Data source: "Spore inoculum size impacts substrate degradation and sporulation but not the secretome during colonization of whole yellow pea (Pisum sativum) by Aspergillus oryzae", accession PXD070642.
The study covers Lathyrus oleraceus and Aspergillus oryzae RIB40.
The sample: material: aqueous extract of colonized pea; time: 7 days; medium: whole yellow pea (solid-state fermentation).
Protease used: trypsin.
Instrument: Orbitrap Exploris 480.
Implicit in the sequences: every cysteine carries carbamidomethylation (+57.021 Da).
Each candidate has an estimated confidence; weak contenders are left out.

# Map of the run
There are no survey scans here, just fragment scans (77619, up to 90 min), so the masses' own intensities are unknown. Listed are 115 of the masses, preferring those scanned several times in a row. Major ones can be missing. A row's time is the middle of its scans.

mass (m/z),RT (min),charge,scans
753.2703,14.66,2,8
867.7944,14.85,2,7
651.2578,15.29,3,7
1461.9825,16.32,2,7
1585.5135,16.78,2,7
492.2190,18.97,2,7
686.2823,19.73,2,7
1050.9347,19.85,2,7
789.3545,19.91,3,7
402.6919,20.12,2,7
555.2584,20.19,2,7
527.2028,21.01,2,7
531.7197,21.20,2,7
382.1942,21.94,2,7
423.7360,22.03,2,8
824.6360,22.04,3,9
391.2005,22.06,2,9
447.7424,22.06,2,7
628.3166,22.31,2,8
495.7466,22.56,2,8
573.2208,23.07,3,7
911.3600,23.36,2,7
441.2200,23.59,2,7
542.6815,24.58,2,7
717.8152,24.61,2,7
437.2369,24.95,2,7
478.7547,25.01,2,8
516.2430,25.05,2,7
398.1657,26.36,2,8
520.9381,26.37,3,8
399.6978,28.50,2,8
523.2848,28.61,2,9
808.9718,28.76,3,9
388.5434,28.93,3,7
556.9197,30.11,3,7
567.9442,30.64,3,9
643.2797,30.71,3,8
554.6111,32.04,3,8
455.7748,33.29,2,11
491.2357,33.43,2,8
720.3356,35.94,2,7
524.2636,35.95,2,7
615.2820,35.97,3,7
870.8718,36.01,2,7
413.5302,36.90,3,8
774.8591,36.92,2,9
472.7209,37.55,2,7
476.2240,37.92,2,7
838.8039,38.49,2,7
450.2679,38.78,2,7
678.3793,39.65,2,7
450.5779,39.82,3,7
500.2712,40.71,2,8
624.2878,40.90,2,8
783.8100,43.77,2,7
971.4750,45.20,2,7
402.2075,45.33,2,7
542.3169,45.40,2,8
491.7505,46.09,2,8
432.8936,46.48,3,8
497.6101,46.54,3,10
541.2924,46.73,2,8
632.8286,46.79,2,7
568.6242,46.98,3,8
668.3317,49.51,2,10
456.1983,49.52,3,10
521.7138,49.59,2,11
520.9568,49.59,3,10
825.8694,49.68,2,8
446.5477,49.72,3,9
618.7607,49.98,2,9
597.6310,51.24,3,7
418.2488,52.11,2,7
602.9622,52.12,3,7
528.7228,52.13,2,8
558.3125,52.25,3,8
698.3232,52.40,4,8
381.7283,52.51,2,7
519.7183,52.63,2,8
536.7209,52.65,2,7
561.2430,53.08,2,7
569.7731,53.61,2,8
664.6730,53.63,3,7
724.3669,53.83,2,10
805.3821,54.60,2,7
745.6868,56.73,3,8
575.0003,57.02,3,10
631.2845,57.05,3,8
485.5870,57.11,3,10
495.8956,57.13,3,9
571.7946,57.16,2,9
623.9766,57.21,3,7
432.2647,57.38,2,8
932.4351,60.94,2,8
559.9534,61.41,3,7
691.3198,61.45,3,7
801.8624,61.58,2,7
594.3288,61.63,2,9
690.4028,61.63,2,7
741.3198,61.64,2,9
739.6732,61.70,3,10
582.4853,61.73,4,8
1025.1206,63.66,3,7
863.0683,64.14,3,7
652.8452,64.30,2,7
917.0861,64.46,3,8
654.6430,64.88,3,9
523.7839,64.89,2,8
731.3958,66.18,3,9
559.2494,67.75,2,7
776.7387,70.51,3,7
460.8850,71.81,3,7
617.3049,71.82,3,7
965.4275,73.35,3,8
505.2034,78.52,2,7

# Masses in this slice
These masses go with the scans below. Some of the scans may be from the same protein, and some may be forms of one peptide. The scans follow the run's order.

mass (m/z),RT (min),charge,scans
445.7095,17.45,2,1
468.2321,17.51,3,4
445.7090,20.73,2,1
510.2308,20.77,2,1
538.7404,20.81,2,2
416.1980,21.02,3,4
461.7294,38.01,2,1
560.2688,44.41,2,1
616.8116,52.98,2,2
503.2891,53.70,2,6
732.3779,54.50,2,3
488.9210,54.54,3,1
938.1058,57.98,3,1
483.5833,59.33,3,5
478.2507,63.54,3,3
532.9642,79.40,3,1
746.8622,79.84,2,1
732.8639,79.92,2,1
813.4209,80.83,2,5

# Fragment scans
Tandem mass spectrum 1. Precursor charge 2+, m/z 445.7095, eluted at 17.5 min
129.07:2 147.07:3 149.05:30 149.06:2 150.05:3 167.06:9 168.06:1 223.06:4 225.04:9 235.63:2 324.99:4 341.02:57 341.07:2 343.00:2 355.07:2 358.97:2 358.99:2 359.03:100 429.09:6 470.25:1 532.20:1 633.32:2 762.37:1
What it could be:
1. GAEYHASR 65%
Annotation: 129.07 -> b2 | 235.63 -> y4(2+) | 470.25 -> y4 | 633.32 -> y5 | 762.37 -> y6

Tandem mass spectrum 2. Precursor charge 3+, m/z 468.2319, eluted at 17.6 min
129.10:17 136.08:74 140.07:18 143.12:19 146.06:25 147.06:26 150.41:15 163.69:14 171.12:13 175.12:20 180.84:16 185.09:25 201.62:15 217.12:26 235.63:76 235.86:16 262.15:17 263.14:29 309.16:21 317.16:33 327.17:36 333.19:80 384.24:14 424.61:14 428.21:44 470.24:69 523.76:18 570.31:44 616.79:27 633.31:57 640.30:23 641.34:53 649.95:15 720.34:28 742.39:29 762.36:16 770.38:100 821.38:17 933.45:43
What it could be:
1. RGLGEGAEYHASR 99%
Annotation: 136.08 -> imm(Y) | 175.12 -> y1 | 235.63 -> y4(2+) | 262.15 -> y2 | 317.16 -> y5(2+) | 333.19 -> y3 | 384.24 -> b4 | 470.24 -> y4 | 570.31 -> b6 | 633.31 -> y5 | 641.34 -> b7 | 742.39 -> a8 | 762.36 -> y6 | 770.38 -> b8 | 933.45 -> b9

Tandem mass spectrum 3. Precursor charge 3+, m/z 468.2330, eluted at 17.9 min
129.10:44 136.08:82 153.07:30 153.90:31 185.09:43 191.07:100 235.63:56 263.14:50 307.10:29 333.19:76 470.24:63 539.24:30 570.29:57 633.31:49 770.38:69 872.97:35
Same precursor as scan 2 and at about the same time. The peaks in common include scan 2's b6, b8, y3, y4, y4(2+) and y5.
What it could be:
1. RGLGEGAEYHASR 90%
Annotation: 136.08 -> imm(Y) | 235.63 -> y4(2+) | 333.19 -> y3 | 470.24 -> y4 | 570.29 -> b6 | 633.31 -> y5 | 770.38 -> b8

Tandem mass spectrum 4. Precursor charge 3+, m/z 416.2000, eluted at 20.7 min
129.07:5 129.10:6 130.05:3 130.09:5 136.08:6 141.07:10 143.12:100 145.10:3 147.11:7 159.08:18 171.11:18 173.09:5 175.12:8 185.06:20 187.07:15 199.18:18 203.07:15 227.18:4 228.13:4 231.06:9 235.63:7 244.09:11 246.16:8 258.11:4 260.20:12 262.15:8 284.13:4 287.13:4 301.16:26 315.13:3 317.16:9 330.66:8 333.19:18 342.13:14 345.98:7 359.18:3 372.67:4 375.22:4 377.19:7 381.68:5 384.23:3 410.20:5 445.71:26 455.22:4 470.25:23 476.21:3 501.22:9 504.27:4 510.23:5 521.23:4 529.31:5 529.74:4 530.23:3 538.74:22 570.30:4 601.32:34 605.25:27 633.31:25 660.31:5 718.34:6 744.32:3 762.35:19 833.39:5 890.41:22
Against scan 2, the neutral mass is about 156.10 Da lighter. Recurring here: scan 2's y1, y2, y3, y4, y4(2+), y5, y5(2+) and y6.
What it could be:
1. GLGEGAEYHASR 99%
Annotation: 129.07 -> int GA | 136.08 -> imm(Y) | 141.07 -> int AS-H2O | 143.12 -> a2 | 159.08 -> int AS | 171.11 -> b2 | 175.12 -> y1 | 187.07 -> int GE | 228.13 -> b3 | 235.63 -> y4(2+) | 244.09 -> int GEG | 258.11 -> int EGA | 262.15 -> y2 | 315.13 -> int GEGA | 317.16 -> y5(2+) | 333.19 -> y3 | 372.67 -> y6-H2O(2+) | 381.68 -> y6(2+) | 410.20 -> precursor-H2O(3+) | 445.71 -> y8(2+) | 470.25 -> y4 | 501.22 -> y9-H2O(2+) | 510.23 -> y9(2+) | 529.74 -> y10-H2O(2+) | 530.23 -> y10-NH3(2+) | 538.74 -> y10(2+) | 633.31 -> y5 | 762.35 -> y6 | 833.39 -> y7 | 890.41 -> y8

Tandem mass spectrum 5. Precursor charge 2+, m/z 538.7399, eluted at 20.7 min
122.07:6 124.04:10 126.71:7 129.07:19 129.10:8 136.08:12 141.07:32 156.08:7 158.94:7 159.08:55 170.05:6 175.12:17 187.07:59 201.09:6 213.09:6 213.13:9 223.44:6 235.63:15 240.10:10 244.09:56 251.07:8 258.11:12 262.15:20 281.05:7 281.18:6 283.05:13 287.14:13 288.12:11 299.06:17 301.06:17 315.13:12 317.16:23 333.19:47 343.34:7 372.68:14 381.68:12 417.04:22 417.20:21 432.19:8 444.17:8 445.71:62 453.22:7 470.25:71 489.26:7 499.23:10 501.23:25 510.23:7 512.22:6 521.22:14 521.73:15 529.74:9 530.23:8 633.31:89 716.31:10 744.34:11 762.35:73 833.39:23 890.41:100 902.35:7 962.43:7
Relative to scan 4, this peptide measures about 170.11 Da lighter. Recurring here: that scan's y5, y5(2+), y6, y6(2+), y7, y8, y8(2+) and y9(2+).
What it could be:
1. GEGAEYHASR 99%
Annotation: 129.07 -> int GA | 136.08 -> imm(Y) | 159.08 -> a2 | 175.12 -> y1 | 187.07 -> b2 | 201.09 -> int AE | 244.09 -> b3 | 262.15 -> y2 | 287.14 -> a4 | 315.13 -> b4 | 317.16 -> y5(2+) | 333.19 -> y3 | 372.68 -> y6-H2O(2+) | 381.68 -> y6(2+) | 417.20 -> y7(2+) | 444.17 -> b5 | 445.71 -> y8(2+) | 453.22 -> y4-NH3 | 470.25 -> y4 | 501.23 -> y9-H2O(2+) | 510.23 -> y9(2+) | 529.74 -> precursor-H2O(2+) | 530.23 -> precursor-NH3(2+) | 633.31 -> y5 | 744.34 -> y6-H2O | 762.35 -> y6 | 833.39 -> y7 | 890.41 -> y8 | 902.35 -> b9

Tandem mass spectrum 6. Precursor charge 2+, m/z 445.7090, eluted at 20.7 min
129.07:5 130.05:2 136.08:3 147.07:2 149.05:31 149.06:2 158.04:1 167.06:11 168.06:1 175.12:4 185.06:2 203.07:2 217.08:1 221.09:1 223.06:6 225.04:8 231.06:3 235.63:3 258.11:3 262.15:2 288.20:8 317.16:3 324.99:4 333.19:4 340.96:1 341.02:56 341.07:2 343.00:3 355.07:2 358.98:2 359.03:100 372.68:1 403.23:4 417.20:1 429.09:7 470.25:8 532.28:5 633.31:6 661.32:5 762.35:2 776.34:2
Against scan 5, this peptide measures about 186.06 Da lighter. The peaks in common include that scan's y1, y2, y3, y4, y5, y5(2+), y6 and y7(2+). Shifted by that mass: scan 5's b5 to 258.11 (b3 here).
What it could be:
1. GAEYHASR 90%
Annotation: 129.07 -> b2 | 136.08 -> imm(Y) | 175.12 -> y1 | 235.63 -> y4(2+) | 258.11 -> b3 | 262.15 -> y2 | 317.16 -> y5(2+) | 333.19 -> y3 | 372.68 -> y6-H2O(2+) | 417.20 -> y7(2+) | 470.25 -> y4 | 633.31 -> y5 | 762.35 -> y6

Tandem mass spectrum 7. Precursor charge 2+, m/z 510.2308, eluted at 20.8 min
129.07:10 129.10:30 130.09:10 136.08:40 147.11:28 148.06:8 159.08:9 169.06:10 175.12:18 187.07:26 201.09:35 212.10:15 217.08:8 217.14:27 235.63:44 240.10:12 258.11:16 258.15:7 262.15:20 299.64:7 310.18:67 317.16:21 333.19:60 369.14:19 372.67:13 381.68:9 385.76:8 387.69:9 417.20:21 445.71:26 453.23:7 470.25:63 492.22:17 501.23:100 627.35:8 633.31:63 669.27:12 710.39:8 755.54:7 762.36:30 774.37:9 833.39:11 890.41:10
Relative to scan 5, the neutral mass is about 57.02 Da lighter. The peaks in common include that scan's y5, y5(2+), y6, y6(2+), y7, y7(2+), y8 and y8(2+). Shifted by that mass: that scan's b3 to 187.07 (b2 here), b4 to 258.11 (b3 here).
What it could be:
1. EGAEYHASR 99%
Annotation: 129.07 -> int GA | 136.08 -> imm(Y) | 159.08 -> a2 | 169.06 -> b2-H2O | 175.12 -> y1 | 187.07 -> b2 | 201.09 -> int AE | 235.63 -> y4(2+) | 240.10 -> b3-H2O | 258.11 -> b3 | 262.15 -> y2 | 317.16 -> y5(2+) | 333.19 -> y3 | 369.14 -> b4-H2O | 372.67 -> y6-H2O(2+) | 381.68 -> y6(2+) | 417.20 -> y7(2+) | 445.71 -> y8(2+) | 470.25 -> y4 | 501.23 -> precursor-H2O(2+) | 633.31 -> y5 | 669.27 -> b6-H2O | 762.36 -> y6 | 833.39 -> y7 | 890.41 -> y8

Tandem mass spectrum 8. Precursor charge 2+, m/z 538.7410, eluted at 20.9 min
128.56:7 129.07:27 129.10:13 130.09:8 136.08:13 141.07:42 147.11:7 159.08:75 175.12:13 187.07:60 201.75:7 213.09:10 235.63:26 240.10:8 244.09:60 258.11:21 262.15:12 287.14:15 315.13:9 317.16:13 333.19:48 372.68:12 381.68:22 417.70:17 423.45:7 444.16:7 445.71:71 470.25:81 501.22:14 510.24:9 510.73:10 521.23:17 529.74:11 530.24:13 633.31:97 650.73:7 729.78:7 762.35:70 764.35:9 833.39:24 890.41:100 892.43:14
The same precursor as scan 5 and at about the same time. Shared peaks include that scan's y5, y5(2+), y6, y6(2+), y7, y8, y8(2+) and y9(2+).
What it could be:
1. GEGAEYHASR 99%
Annotation: 129.07 -> int GA | 136.08 -> imm(Y) | 159.08 -> a2 | 175.12 -> y1 | 187.07 -> b2 | 240.10 -> int EGA-H2O | 244.09 -> b3 | 258.11 -> int EGA | 262.15 -> y2 | 287.14 -> a4 | 315.13 -> b4 | 317.16 -> y5(2+) | 333.19 -> y3 | 372.68 -> y6-H2O(2+) | 381.68 -> y6(2+) | 445.71 -> y8(2+) | 470.25 -> y4 | 501.22 -> y9-H2O(2+) | 510.24 -> y9(2+) | 529.74 -> precursor-H2O(2+) | 530.24 -> precursor-H2O(2+) 13C | 633.31 -> y5 | 762.35 -> y6 | 833.39 -> y7 | 890.41 -> y8

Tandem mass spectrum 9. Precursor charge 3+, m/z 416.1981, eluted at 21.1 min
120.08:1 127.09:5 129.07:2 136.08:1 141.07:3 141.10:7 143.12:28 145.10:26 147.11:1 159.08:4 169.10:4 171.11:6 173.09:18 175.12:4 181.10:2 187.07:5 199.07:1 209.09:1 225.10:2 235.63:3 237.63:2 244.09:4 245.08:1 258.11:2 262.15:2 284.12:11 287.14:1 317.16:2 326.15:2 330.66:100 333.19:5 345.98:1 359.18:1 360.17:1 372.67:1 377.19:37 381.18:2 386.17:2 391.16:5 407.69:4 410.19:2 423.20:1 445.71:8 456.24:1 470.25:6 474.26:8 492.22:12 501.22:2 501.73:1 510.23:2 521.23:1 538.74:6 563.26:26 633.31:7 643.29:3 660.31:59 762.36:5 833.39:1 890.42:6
The same precursor as scan 4 and at about the same time. Recurring here: that scan's y5, y5(2+), y6, y7, y8, y8(2+), y9(2+) and y10(2+).
What it could be:
1. GLGEGAEYHASR 99%
Annotation: 136.08 -> imm(Y) | 143.12 -> a2 | 171.11 -> b2 | 175.12 -> y1 | 235.63 -> y4(2+) | 244.09 -> int GEG | 258.11 -> int EGA | 262.15 -> y2 | 317.16 -> y5(2+) | 333.19 -> y3 | 372.67 -> y6-H2O(2+) | 410.19 -> precursor-H2O(3+) | 445.71 -> y8(2+) | 470.25 -> y4 | 501.22 -> y9-H2O(2+) | 510.23 -> y9(2+) | 538.74 -> y10(2+) | 633.31 -> y5 | 762.36 -> y6 | 833.39 -> y7 | 890.42 -> y8

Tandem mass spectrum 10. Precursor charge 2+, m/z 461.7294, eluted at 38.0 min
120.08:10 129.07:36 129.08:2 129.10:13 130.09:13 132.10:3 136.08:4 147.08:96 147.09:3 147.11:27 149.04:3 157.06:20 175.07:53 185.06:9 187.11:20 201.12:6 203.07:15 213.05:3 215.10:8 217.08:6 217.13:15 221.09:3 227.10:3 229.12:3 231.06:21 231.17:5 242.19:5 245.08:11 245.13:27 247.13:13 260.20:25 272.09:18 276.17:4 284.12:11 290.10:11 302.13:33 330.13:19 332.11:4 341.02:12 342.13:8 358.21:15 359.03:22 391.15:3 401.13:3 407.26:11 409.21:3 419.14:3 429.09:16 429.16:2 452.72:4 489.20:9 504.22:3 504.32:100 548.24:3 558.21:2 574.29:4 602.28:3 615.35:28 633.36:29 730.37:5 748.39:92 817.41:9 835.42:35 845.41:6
What it could be:
1. SSDEPFLK 99%
Annotation: 120.08 -> imm(F) | 129.10 -> y1-H2O | 130.09 -> y1-NH3 | 147.08 -> a2 | 147.11 -> y1 | 157.06 -> b2-H2O | 175.07 -> b2 | 185.06 -> int SD-H2O | 203.07 -> int SD | 217.08 -> int DE-CO | 217.13 -> int PF-CO | 227.10 -> int EP | 242.19 -> y2-H2O | 245.08 -> int DE | 245.13 -> int PF | 260.20 -> y2 | 272.09 -> b3-H2O | 290.10 -> b3 | 332.11 -> int SDE | 342.13 -> int DEP | 358.21 -> int PFL | 391.15 -> a4 | 401.13 -> b4-H2O | 407.26 -> y3 | 409.21 -> y7-H2O(2+) | 419.14 -> b4 | 452.72 -> precursor-H2O(2+) | 489.20 -> int DEPF | 504.32 -> y4 | 615.35 -> y5-H2O | 633.36 -> y5 | 730.37 -> y6-H2O | 748.39 -> y6 | 817.41 -> y7-H2O | 835.42 -> y7

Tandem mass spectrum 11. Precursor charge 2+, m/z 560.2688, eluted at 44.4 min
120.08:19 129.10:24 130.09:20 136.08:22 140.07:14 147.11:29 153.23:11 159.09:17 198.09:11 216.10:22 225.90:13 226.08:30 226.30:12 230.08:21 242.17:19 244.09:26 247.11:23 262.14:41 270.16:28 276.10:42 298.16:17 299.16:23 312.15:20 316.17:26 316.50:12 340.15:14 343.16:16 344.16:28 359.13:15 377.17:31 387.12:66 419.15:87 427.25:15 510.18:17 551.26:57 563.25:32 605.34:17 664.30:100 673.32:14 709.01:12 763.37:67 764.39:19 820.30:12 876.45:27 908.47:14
What it could be:
1. QDIVTWDDK 99%
Annotation: 129.10 -> y1-H2O | 130.09 -> y1-NH3 | 147.11 -> y1 | 159.09 -> imm(W) | 216.10 -> a2 | 226.08 -> b2-H2O | 244.09 -> b2 | 262.14 -> y2 | 340.15 -> b3-NH3 | 377.17 -> y3 | 551.26 -> precursor-H2O(2+) | 563.25 -> y4 | 664.30 -> y5 | 763.37 -> y6 | 876.45 -> y7

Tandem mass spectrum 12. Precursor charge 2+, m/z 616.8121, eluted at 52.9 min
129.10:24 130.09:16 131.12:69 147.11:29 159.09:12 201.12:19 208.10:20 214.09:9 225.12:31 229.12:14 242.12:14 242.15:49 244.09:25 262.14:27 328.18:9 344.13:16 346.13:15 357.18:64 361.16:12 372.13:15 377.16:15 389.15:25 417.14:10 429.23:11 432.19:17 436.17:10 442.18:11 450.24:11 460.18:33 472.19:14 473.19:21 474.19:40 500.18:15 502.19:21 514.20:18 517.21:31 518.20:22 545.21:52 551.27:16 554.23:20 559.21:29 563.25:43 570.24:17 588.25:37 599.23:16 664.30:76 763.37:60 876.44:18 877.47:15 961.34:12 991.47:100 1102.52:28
Compared with scan 11, this peptide measures about 113.09 Da heavier. Shared peaks include that scan's y1, y2, y3, y4, y5, y6 and y7. Shifted by that mass: scan 11's b2 to 357.18 (b3 here).
What it could be:
1. LQDIVTWDDK 99%
Annotation: 129.10 -> y1-H2O | 130.09 -> y1-NH3 | 147.11 -> y1 | 159.09 -> imm(W) | 201.12 -> int VT | 225.12 -> b2-NH3 | 229.12 -> int DI | 242.15 -> b2 | 244.09 -> int QD | 262.14 -> y2 | 357.18 -> b3 | 377.16 -> y3 | 417.14 -> int WDD | 429.23 -> int DIVT | 551.27 -> y9-H2O(2+) | 563.25 -> y4 | 664.30 -> y5 | 763.37 -> y6 | 876.44 -> y7 | 991.47 -> y8 | 1102.52 -> y9-NH3

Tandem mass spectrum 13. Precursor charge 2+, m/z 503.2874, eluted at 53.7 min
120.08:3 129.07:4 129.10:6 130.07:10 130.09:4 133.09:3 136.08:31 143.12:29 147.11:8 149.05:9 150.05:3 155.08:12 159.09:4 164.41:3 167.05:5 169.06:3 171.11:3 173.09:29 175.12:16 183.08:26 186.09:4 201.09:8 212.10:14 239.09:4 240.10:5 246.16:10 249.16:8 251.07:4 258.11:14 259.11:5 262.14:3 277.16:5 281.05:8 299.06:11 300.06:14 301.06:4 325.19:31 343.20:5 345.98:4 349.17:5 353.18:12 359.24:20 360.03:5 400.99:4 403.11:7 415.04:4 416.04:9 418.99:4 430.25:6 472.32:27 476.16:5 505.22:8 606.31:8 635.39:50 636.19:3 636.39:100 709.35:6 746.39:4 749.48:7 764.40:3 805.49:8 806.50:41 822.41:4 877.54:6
What it could be:
1. EAGIYLIAR 99%
Annotation: 136.08 -> imm(Y) | 173.09 -> a2 | 175.12 -> y1 | 183.08 -> b2-H2O | 201.09 -> b2 | 240.10 -> b3-H2O | 246.16 -> y2 | 258.11 -> b3 | 353.18 -> b4-H2O | 359.24 -> y3 | 472.32 -> y4 | 635.39 -> y5 | 805.49 -> y7

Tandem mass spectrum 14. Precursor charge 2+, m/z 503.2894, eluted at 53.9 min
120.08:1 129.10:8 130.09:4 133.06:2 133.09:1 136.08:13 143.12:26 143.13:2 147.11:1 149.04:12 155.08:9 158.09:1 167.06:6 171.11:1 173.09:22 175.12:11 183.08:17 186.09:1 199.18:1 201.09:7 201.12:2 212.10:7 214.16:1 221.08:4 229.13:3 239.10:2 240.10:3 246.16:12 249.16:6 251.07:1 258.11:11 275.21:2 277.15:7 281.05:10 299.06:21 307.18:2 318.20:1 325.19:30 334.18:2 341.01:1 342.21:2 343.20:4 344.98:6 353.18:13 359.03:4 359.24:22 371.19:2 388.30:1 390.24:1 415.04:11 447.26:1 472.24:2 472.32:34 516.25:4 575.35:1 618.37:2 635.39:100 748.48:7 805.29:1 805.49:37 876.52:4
Same precursor as scan 13 and at about the same time. The peaks in common include scan 13's b2, b3, y1, y2, y3, y4, y5 and y7.
What it could be:
1. EAGIYLIAR 99%
Annotation: 136.08 -> imm(Y) | 143.12 -> int GI-CO | 158.09 -> y1-NH3 | 171.11 -> int GI | 173.09 -> a2 | 175.12 -> y1 | 183.08 -> b2-H2O | 201.09 -> b2 | 229.13 -> y2-NH3 | 240.10 -> b3-H2O | 246.16 -> y2 | 249.16 -> int IY-CO | 258.11 -> b3 | 277.15 -> int IY | 318.20 -> y5(2+) | 334.18 -> int GIY | 342.21 -> y3-NH3 | 343.20 -> a4 | 353.18 -> b4-H2O | 359.24 -> y3 | 371.19 -> b4 | 390.24 -> int IYL | 447.26 -> int GIYL | 472.32 -> y4 | 516.25 -> b5-H2O | 618.37 -> y5-NH3 | 635.39 -> y5 | 748.48 -> y6 | 805.49 -> y7 | 876.52 -> y8

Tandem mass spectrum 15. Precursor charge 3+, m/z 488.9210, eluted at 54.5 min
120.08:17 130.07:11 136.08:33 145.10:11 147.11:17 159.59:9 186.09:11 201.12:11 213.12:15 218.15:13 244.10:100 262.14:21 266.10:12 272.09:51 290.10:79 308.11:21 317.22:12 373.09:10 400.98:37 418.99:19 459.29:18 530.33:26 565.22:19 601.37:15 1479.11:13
What it could be:
1. ATDNYIANAAAAVAK picked at isotope +1 98%
Annotation: 136.08 -> imm(Y) | 145.10 -> a2 | 147.11 -> y1 | 201.12 -> y2-NH3 | 218.15 -> y2 | 317.22 -> y3 | 459.29 -> y5 | 530.33 -> y6 | 565.22 -> b5 | 601.37 -> y7

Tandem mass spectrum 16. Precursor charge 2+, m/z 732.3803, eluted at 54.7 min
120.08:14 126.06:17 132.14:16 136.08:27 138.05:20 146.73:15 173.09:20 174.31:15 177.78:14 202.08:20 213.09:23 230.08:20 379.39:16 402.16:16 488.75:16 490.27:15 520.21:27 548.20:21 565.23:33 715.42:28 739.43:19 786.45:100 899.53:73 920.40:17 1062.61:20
What it could be:
1. ATDNYIANAAAAVAK 90%
Annotation: 136.08 -> imm(Y) | 173.09 -> b2 | 202.08 -> int DN-CO | 230.08 -> int DN | 402.16 -> b4 | 548.20 -> b5-NH3 | 565.23 -> b5 | 715.42 -> y8 | 786.45 -> y9 | 899.53 -> y10 | 1062.61 -> y11

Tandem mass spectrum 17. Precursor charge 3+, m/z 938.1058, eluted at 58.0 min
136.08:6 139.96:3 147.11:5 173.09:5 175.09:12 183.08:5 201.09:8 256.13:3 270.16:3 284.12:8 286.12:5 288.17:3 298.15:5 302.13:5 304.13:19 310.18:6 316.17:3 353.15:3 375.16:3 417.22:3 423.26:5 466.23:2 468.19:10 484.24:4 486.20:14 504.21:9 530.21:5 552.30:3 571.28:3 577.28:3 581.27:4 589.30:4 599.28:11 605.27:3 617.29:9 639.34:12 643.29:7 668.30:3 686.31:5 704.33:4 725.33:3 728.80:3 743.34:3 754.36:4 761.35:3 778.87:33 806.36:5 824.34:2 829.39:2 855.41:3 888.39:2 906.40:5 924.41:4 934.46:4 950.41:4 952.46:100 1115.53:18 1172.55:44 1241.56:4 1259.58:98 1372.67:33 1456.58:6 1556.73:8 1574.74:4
What it could be: unidentified

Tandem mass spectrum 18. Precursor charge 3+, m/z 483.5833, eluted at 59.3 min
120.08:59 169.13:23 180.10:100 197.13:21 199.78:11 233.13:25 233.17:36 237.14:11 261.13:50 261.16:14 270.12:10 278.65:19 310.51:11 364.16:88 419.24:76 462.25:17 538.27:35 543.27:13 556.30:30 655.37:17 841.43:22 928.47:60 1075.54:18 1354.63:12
What it could be:
1. IM[Oxidation]LFSGEVHPFR 99%
Annotation: 120.08 -> imm(F) | 197.13 -> b2-CH4SO | 233.13 -> a2 | 233.17 -> int LF-CO | 237.14 -> int VH | 261.13 -> b2 | 261.16 -> int LF | 278.65 -> y4(2+) | 419.24 -> y3 | 462.25 -> precursor-CH4SO(3+) | 538.27 -> y9(2+) | 556.30 -> y4 | 655.37 -> y5 | 841.43 -> y7 | 928.47 -> y8 | 1075.54 -> y9

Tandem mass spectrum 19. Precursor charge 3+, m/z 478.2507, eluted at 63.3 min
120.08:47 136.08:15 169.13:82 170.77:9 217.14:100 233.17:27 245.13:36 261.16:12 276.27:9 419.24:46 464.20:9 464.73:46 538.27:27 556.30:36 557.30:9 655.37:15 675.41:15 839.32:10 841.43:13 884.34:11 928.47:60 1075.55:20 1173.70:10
Against scan 18, the neutral mass is about 16.00 Da lighter. The peaks in common include scan 18's y3, y4, y5, y7, y8 and y9(2+). Shifted by that mass: scan 18's b2 to 245.13.
What it could be:
1. IMLFSGEVHPFR 99%
Annotation: 120.08 -> imm(F) | 217.14 -> a2 | 233.17 -> int LF-CO | 245.13 -> b2 | 261.16 -> int LF | 419.24 -> y3 | 464.73 -> y8(2+) | 538.27 -> y9(2+) | 556.30 -> y4 | 655.37 -> y5 | 841.43 -> y7 | 928.47 -> y8

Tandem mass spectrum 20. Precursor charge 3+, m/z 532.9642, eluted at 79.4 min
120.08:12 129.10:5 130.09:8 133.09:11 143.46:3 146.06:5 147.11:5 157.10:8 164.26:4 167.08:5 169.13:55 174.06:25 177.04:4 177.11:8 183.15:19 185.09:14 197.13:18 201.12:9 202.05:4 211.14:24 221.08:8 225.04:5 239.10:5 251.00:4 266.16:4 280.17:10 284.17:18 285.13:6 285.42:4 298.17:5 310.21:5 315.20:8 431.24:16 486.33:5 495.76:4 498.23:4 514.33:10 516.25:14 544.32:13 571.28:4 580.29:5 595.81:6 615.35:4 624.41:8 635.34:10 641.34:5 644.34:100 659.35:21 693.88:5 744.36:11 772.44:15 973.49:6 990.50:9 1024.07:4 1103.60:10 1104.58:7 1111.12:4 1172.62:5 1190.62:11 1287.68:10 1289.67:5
What it could be:
1. LPVPSLW[Dioxidation]LDIFHK 90%
Annotation: 120.08 -> imm(F) | 129.10 -> y1-H2O | 130.09 -> y1-NH3 | 147.11 -> y1 | 157.10 -> int PS-CO | 167.08 -> int PS-H2O | 169.13 -> int PV-CO | 183.15 -> a2 | 185.09 -> int PS | 197.13 -> int PV | 201.12 -> int SL | 211.14 -> b2 | 266.16 -> y2-H2O | 280.17 -> int PSL-H2O | 284.17 -> y2 | 285.13 -> int FH | 298.17 -> int PSL | 310.21 -> b3 | 431.24 -> y3 | 495.76 -> y7(2+) | 516.25 -> int PSLW[Dioxidation] | 544.32 -> y4 | 595.81 -> y9(2+) | 635.34 -> y10-H2O(2+) | 641.34 -> y5-H2O | 644.34 -> y10(2+) | 659.35 -> y5 | 693.88 -> y11(2+) | 744.36 -> int PSLW[Dioxidation]LD | 772.44 -> y6 | 973.49 -> y7-NH3 | 990.50 -> y7 | 1103.60 -> y8 | 1172.62 -> y9-H2O | 1190.62 -> y9 | 1287.68 -> y10

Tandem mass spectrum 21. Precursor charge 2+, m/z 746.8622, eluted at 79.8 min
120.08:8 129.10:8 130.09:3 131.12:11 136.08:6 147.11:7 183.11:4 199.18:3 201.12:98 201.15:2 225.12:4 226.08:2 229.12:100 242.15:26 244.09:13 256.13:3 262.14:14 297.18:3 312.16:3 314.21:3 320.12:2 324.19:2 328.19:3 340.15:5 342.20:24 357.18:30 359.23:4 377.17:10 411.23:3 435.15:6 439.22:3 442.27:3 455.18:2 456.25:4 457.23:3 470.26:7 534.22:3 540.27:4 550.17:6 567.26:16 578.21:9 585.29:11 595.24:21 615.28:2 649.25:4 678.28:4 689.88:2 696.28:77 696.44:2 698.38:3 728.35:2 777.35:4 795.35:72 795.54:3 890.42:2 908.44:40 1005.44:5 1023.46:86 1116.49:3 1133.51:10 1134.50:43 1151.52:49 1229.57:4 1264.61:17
Against scan 12, this peptide measures about 260.10 Da heavier. Recurring here: that scan's y1, y2 and y3. Moved by the same mass: that scan's y6 to 1023.46 (y8 here).
What it could be:
1. DLLQDIVTW[Dioxidation]DDK 90%
Annotation: 129.10 -> y1-H2O | 130.09 -> y1-NH3 | 147.11 -> y1 | 201.12 -> a2 | 229.12 -> b2 | 242.15 -> int LQ | 244.09 -> int QD | 262.14 -> y2 | 314.21 -> a3 | 320.12 -> int TW[Dioxidation] | 324.19 -> b3-H2O | 328.19 -> int DIV | 342.20 -> b3 | 357.18 -> int LQD | 377.17 -> y3 | 435.15 -> int TW[Dioxidation]D | 442.27 -> a4 | 456.25 -> int QDIV | 470.26 -> b4 | 534.22 -> int VTW[Dioxidation]D | 567.26 -> y9-H2O(2+) | 578.21 -> y4-NH3 | 585.29 -> b5 | 595.24 -> y4 | 678.28 -> y5-H2O | 696.28 -> y5 | 698.38 -> b6 | 777.35 -> y6-H2O | 795.35 -> y6 | 908.44 -> y7 | 1023.46 -> y8 | 1133.51 -> y9-H2O | 1134.50 -> y9-NH3 | 1151.52 -> y9 | 1264.61 -> y10

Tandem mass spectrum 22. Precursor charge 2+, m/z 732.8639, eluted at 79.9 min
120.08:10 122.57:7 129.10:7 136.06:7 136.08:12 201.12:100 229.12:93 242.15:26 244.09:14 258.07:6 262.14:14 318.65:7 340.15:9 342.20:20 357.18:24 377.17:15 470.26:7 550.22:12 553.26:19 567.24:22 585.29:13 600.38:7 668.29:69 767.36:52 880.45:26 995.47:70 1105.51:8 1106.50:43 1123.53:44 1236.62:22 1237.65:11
Against scan 21, this peptide measures about 28.00 Da lighter. The peaks in common include scan 21's b2, b3, b4, b5, y2 and y3. Moved by the same mass: scan 21's y4 to 567.24, y5 to 668.29, y6 to 767.36, y7 to 880.45, y8 to 995.47.
What it could be:
1. DLLQDIVTW[Trp->Kynurenin]DDK 90%
Annotation: 129.10 -> y1-H2O | 201.12 -> a2 | 229.12 -> b2 | 242.15 -> int LQ | 244.09 -> int QD | 262.14 -> y2 | 342.20 -> b3 | 357.18 -> int LQD | 377.17 -> y3 | 470.26 -> b4 | 550.22 -> y4-NH3 | 553.26 -> y9-H2O(2+) | 567.24 -> y4 | 585.29 -> b5 | 668.29 -> y5 | 767.36 -> y6 | 880.45 -> y7 | 995.47 -> y8 | 1105.51 -> y9-H2O | 1106.50 -> y9-NH3 | 1123.53 -> y9 | 1236.62 -> y10

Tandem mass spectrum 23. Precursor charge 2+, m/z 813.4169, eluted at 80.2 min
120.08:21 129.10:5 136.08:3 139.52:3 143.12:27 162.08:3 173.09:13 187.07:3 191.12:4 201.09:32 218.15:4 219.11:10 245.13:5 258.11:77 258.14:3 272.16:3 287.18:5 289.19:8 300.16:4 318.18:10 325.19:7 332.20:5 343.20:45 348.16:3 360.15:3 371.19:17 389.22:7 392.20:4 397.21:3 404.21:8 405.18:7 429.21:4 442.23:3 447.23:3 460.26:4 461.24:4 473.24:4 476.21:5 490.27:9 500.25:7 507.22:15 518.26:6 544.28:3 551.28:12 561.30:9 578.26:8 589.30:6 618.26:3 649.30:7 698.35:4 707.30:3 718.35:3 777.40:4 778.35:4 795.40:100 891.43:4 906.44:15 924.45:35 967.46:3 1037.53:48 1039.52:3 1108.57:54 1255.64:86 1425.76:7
What it could be:
1. AEGIFALEPFFDAAK 99%
Annotation: 120.08 -> imm(F) | 129.10 -> y1-H2O | 173.09 -> a2 | 187.07 -> int EG | 191.12 -> int FA-CO | 201.09 -> b2 | 218.15 -> y2 | 219.11 -> int FA | 245.13 -> int PF | 258.11 -> b3 | 272.16 -> y3-NH3 | 289.19 -> y3 | 300.16 -> int EGI | 318.18 -> int GIF | 332.20 -> int IFA | 343.20 -> a4 | 371.19 -> b4 | 389.22 -> int GIFA | 392.20 -> int PFF | 404.21 -> y4 | 405.18 -> int FDAA | 447.23 -> int EGIF | 461.24 -> int FALE | 490.27 -> a5 | 500.25 -> b5-H2O | 507.22 -> int PFFD | 518.26 -> b5 | 551.28 -> y5 | 561.30 -> a6 | 578.26 -> int PFFDA | 589.30 -> b6 | 649.30 -> int PFFDAA | 698.35 -> y6 | 777.40 -> y7-H2O | 795.40 -> y7 | 906.44 -> y8-H2O | 924.45 -> y8 | 1037.53 -> y9 | 1108.57 -> y10 | 1255.64 -> y11

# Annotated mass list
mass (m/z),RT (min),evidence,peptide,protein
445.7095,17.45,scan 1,GAEYHASR (uncertain),"NpI, if the peptide is right"
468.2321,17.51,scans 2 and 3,RGLGEGAEYHASR,NpI
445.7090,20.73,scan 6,GAEYHASR,NpI
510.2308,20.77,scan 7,EGAEYHASR,NpI
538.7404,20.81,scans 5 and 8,GEGAEYHASR,NpI
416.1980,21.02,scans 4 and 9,GLGEGAEYHASR,NpI
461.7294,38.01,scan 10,SSDEPFLK,lacA
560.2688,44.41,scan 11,QDIVTWDDK,lacA
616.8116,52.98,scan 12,LQDIVTWDDK,lacA
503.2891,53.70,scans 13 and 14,EAGIYLIAR,lacA
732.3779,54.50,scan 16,ATDNYIANAAAAVAK,lacA
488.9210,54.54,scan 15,ATDNYIANAAAAVAK picked at isotope +1,lacA
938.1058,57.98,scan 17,not assigned,-
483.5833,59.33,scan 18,IM[Oxidation]LFSGEVHPFR,lacA
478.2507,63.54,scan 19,IMLFSGEVHPFR,lacA
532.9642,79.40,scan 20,LPVPSLW[Dioxidation]LDIFHK,lacA
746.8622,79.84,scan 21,DLLQDIVTW[Dioxidation]DDK,lacA
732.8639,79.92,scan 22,DLLQDIVTW[Trp->Kynurenin]DDK,lacA
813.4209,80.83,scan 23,AEGIFALEPFFDAAK,lacA

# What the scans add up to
- Scans 2, 3, 4, 5, 6, 7, 8 and 9: 5 peptides of Extracellular metalloproteinase NpI (NpI, Q2U1G7). These scans cover residues 610-622 of its 634 residues. Scan 1 may belong here too.
- Scans 10, 11, 12, 13, 14, 15, 16, 18, 19, 20, 21, 22 and 23: 9 peptides of Beta-galactosidase A (lacA, Q2UCU3). These scans cover residues 40-51, 60-84, 111-134 and 161-183 of its 1005 residues.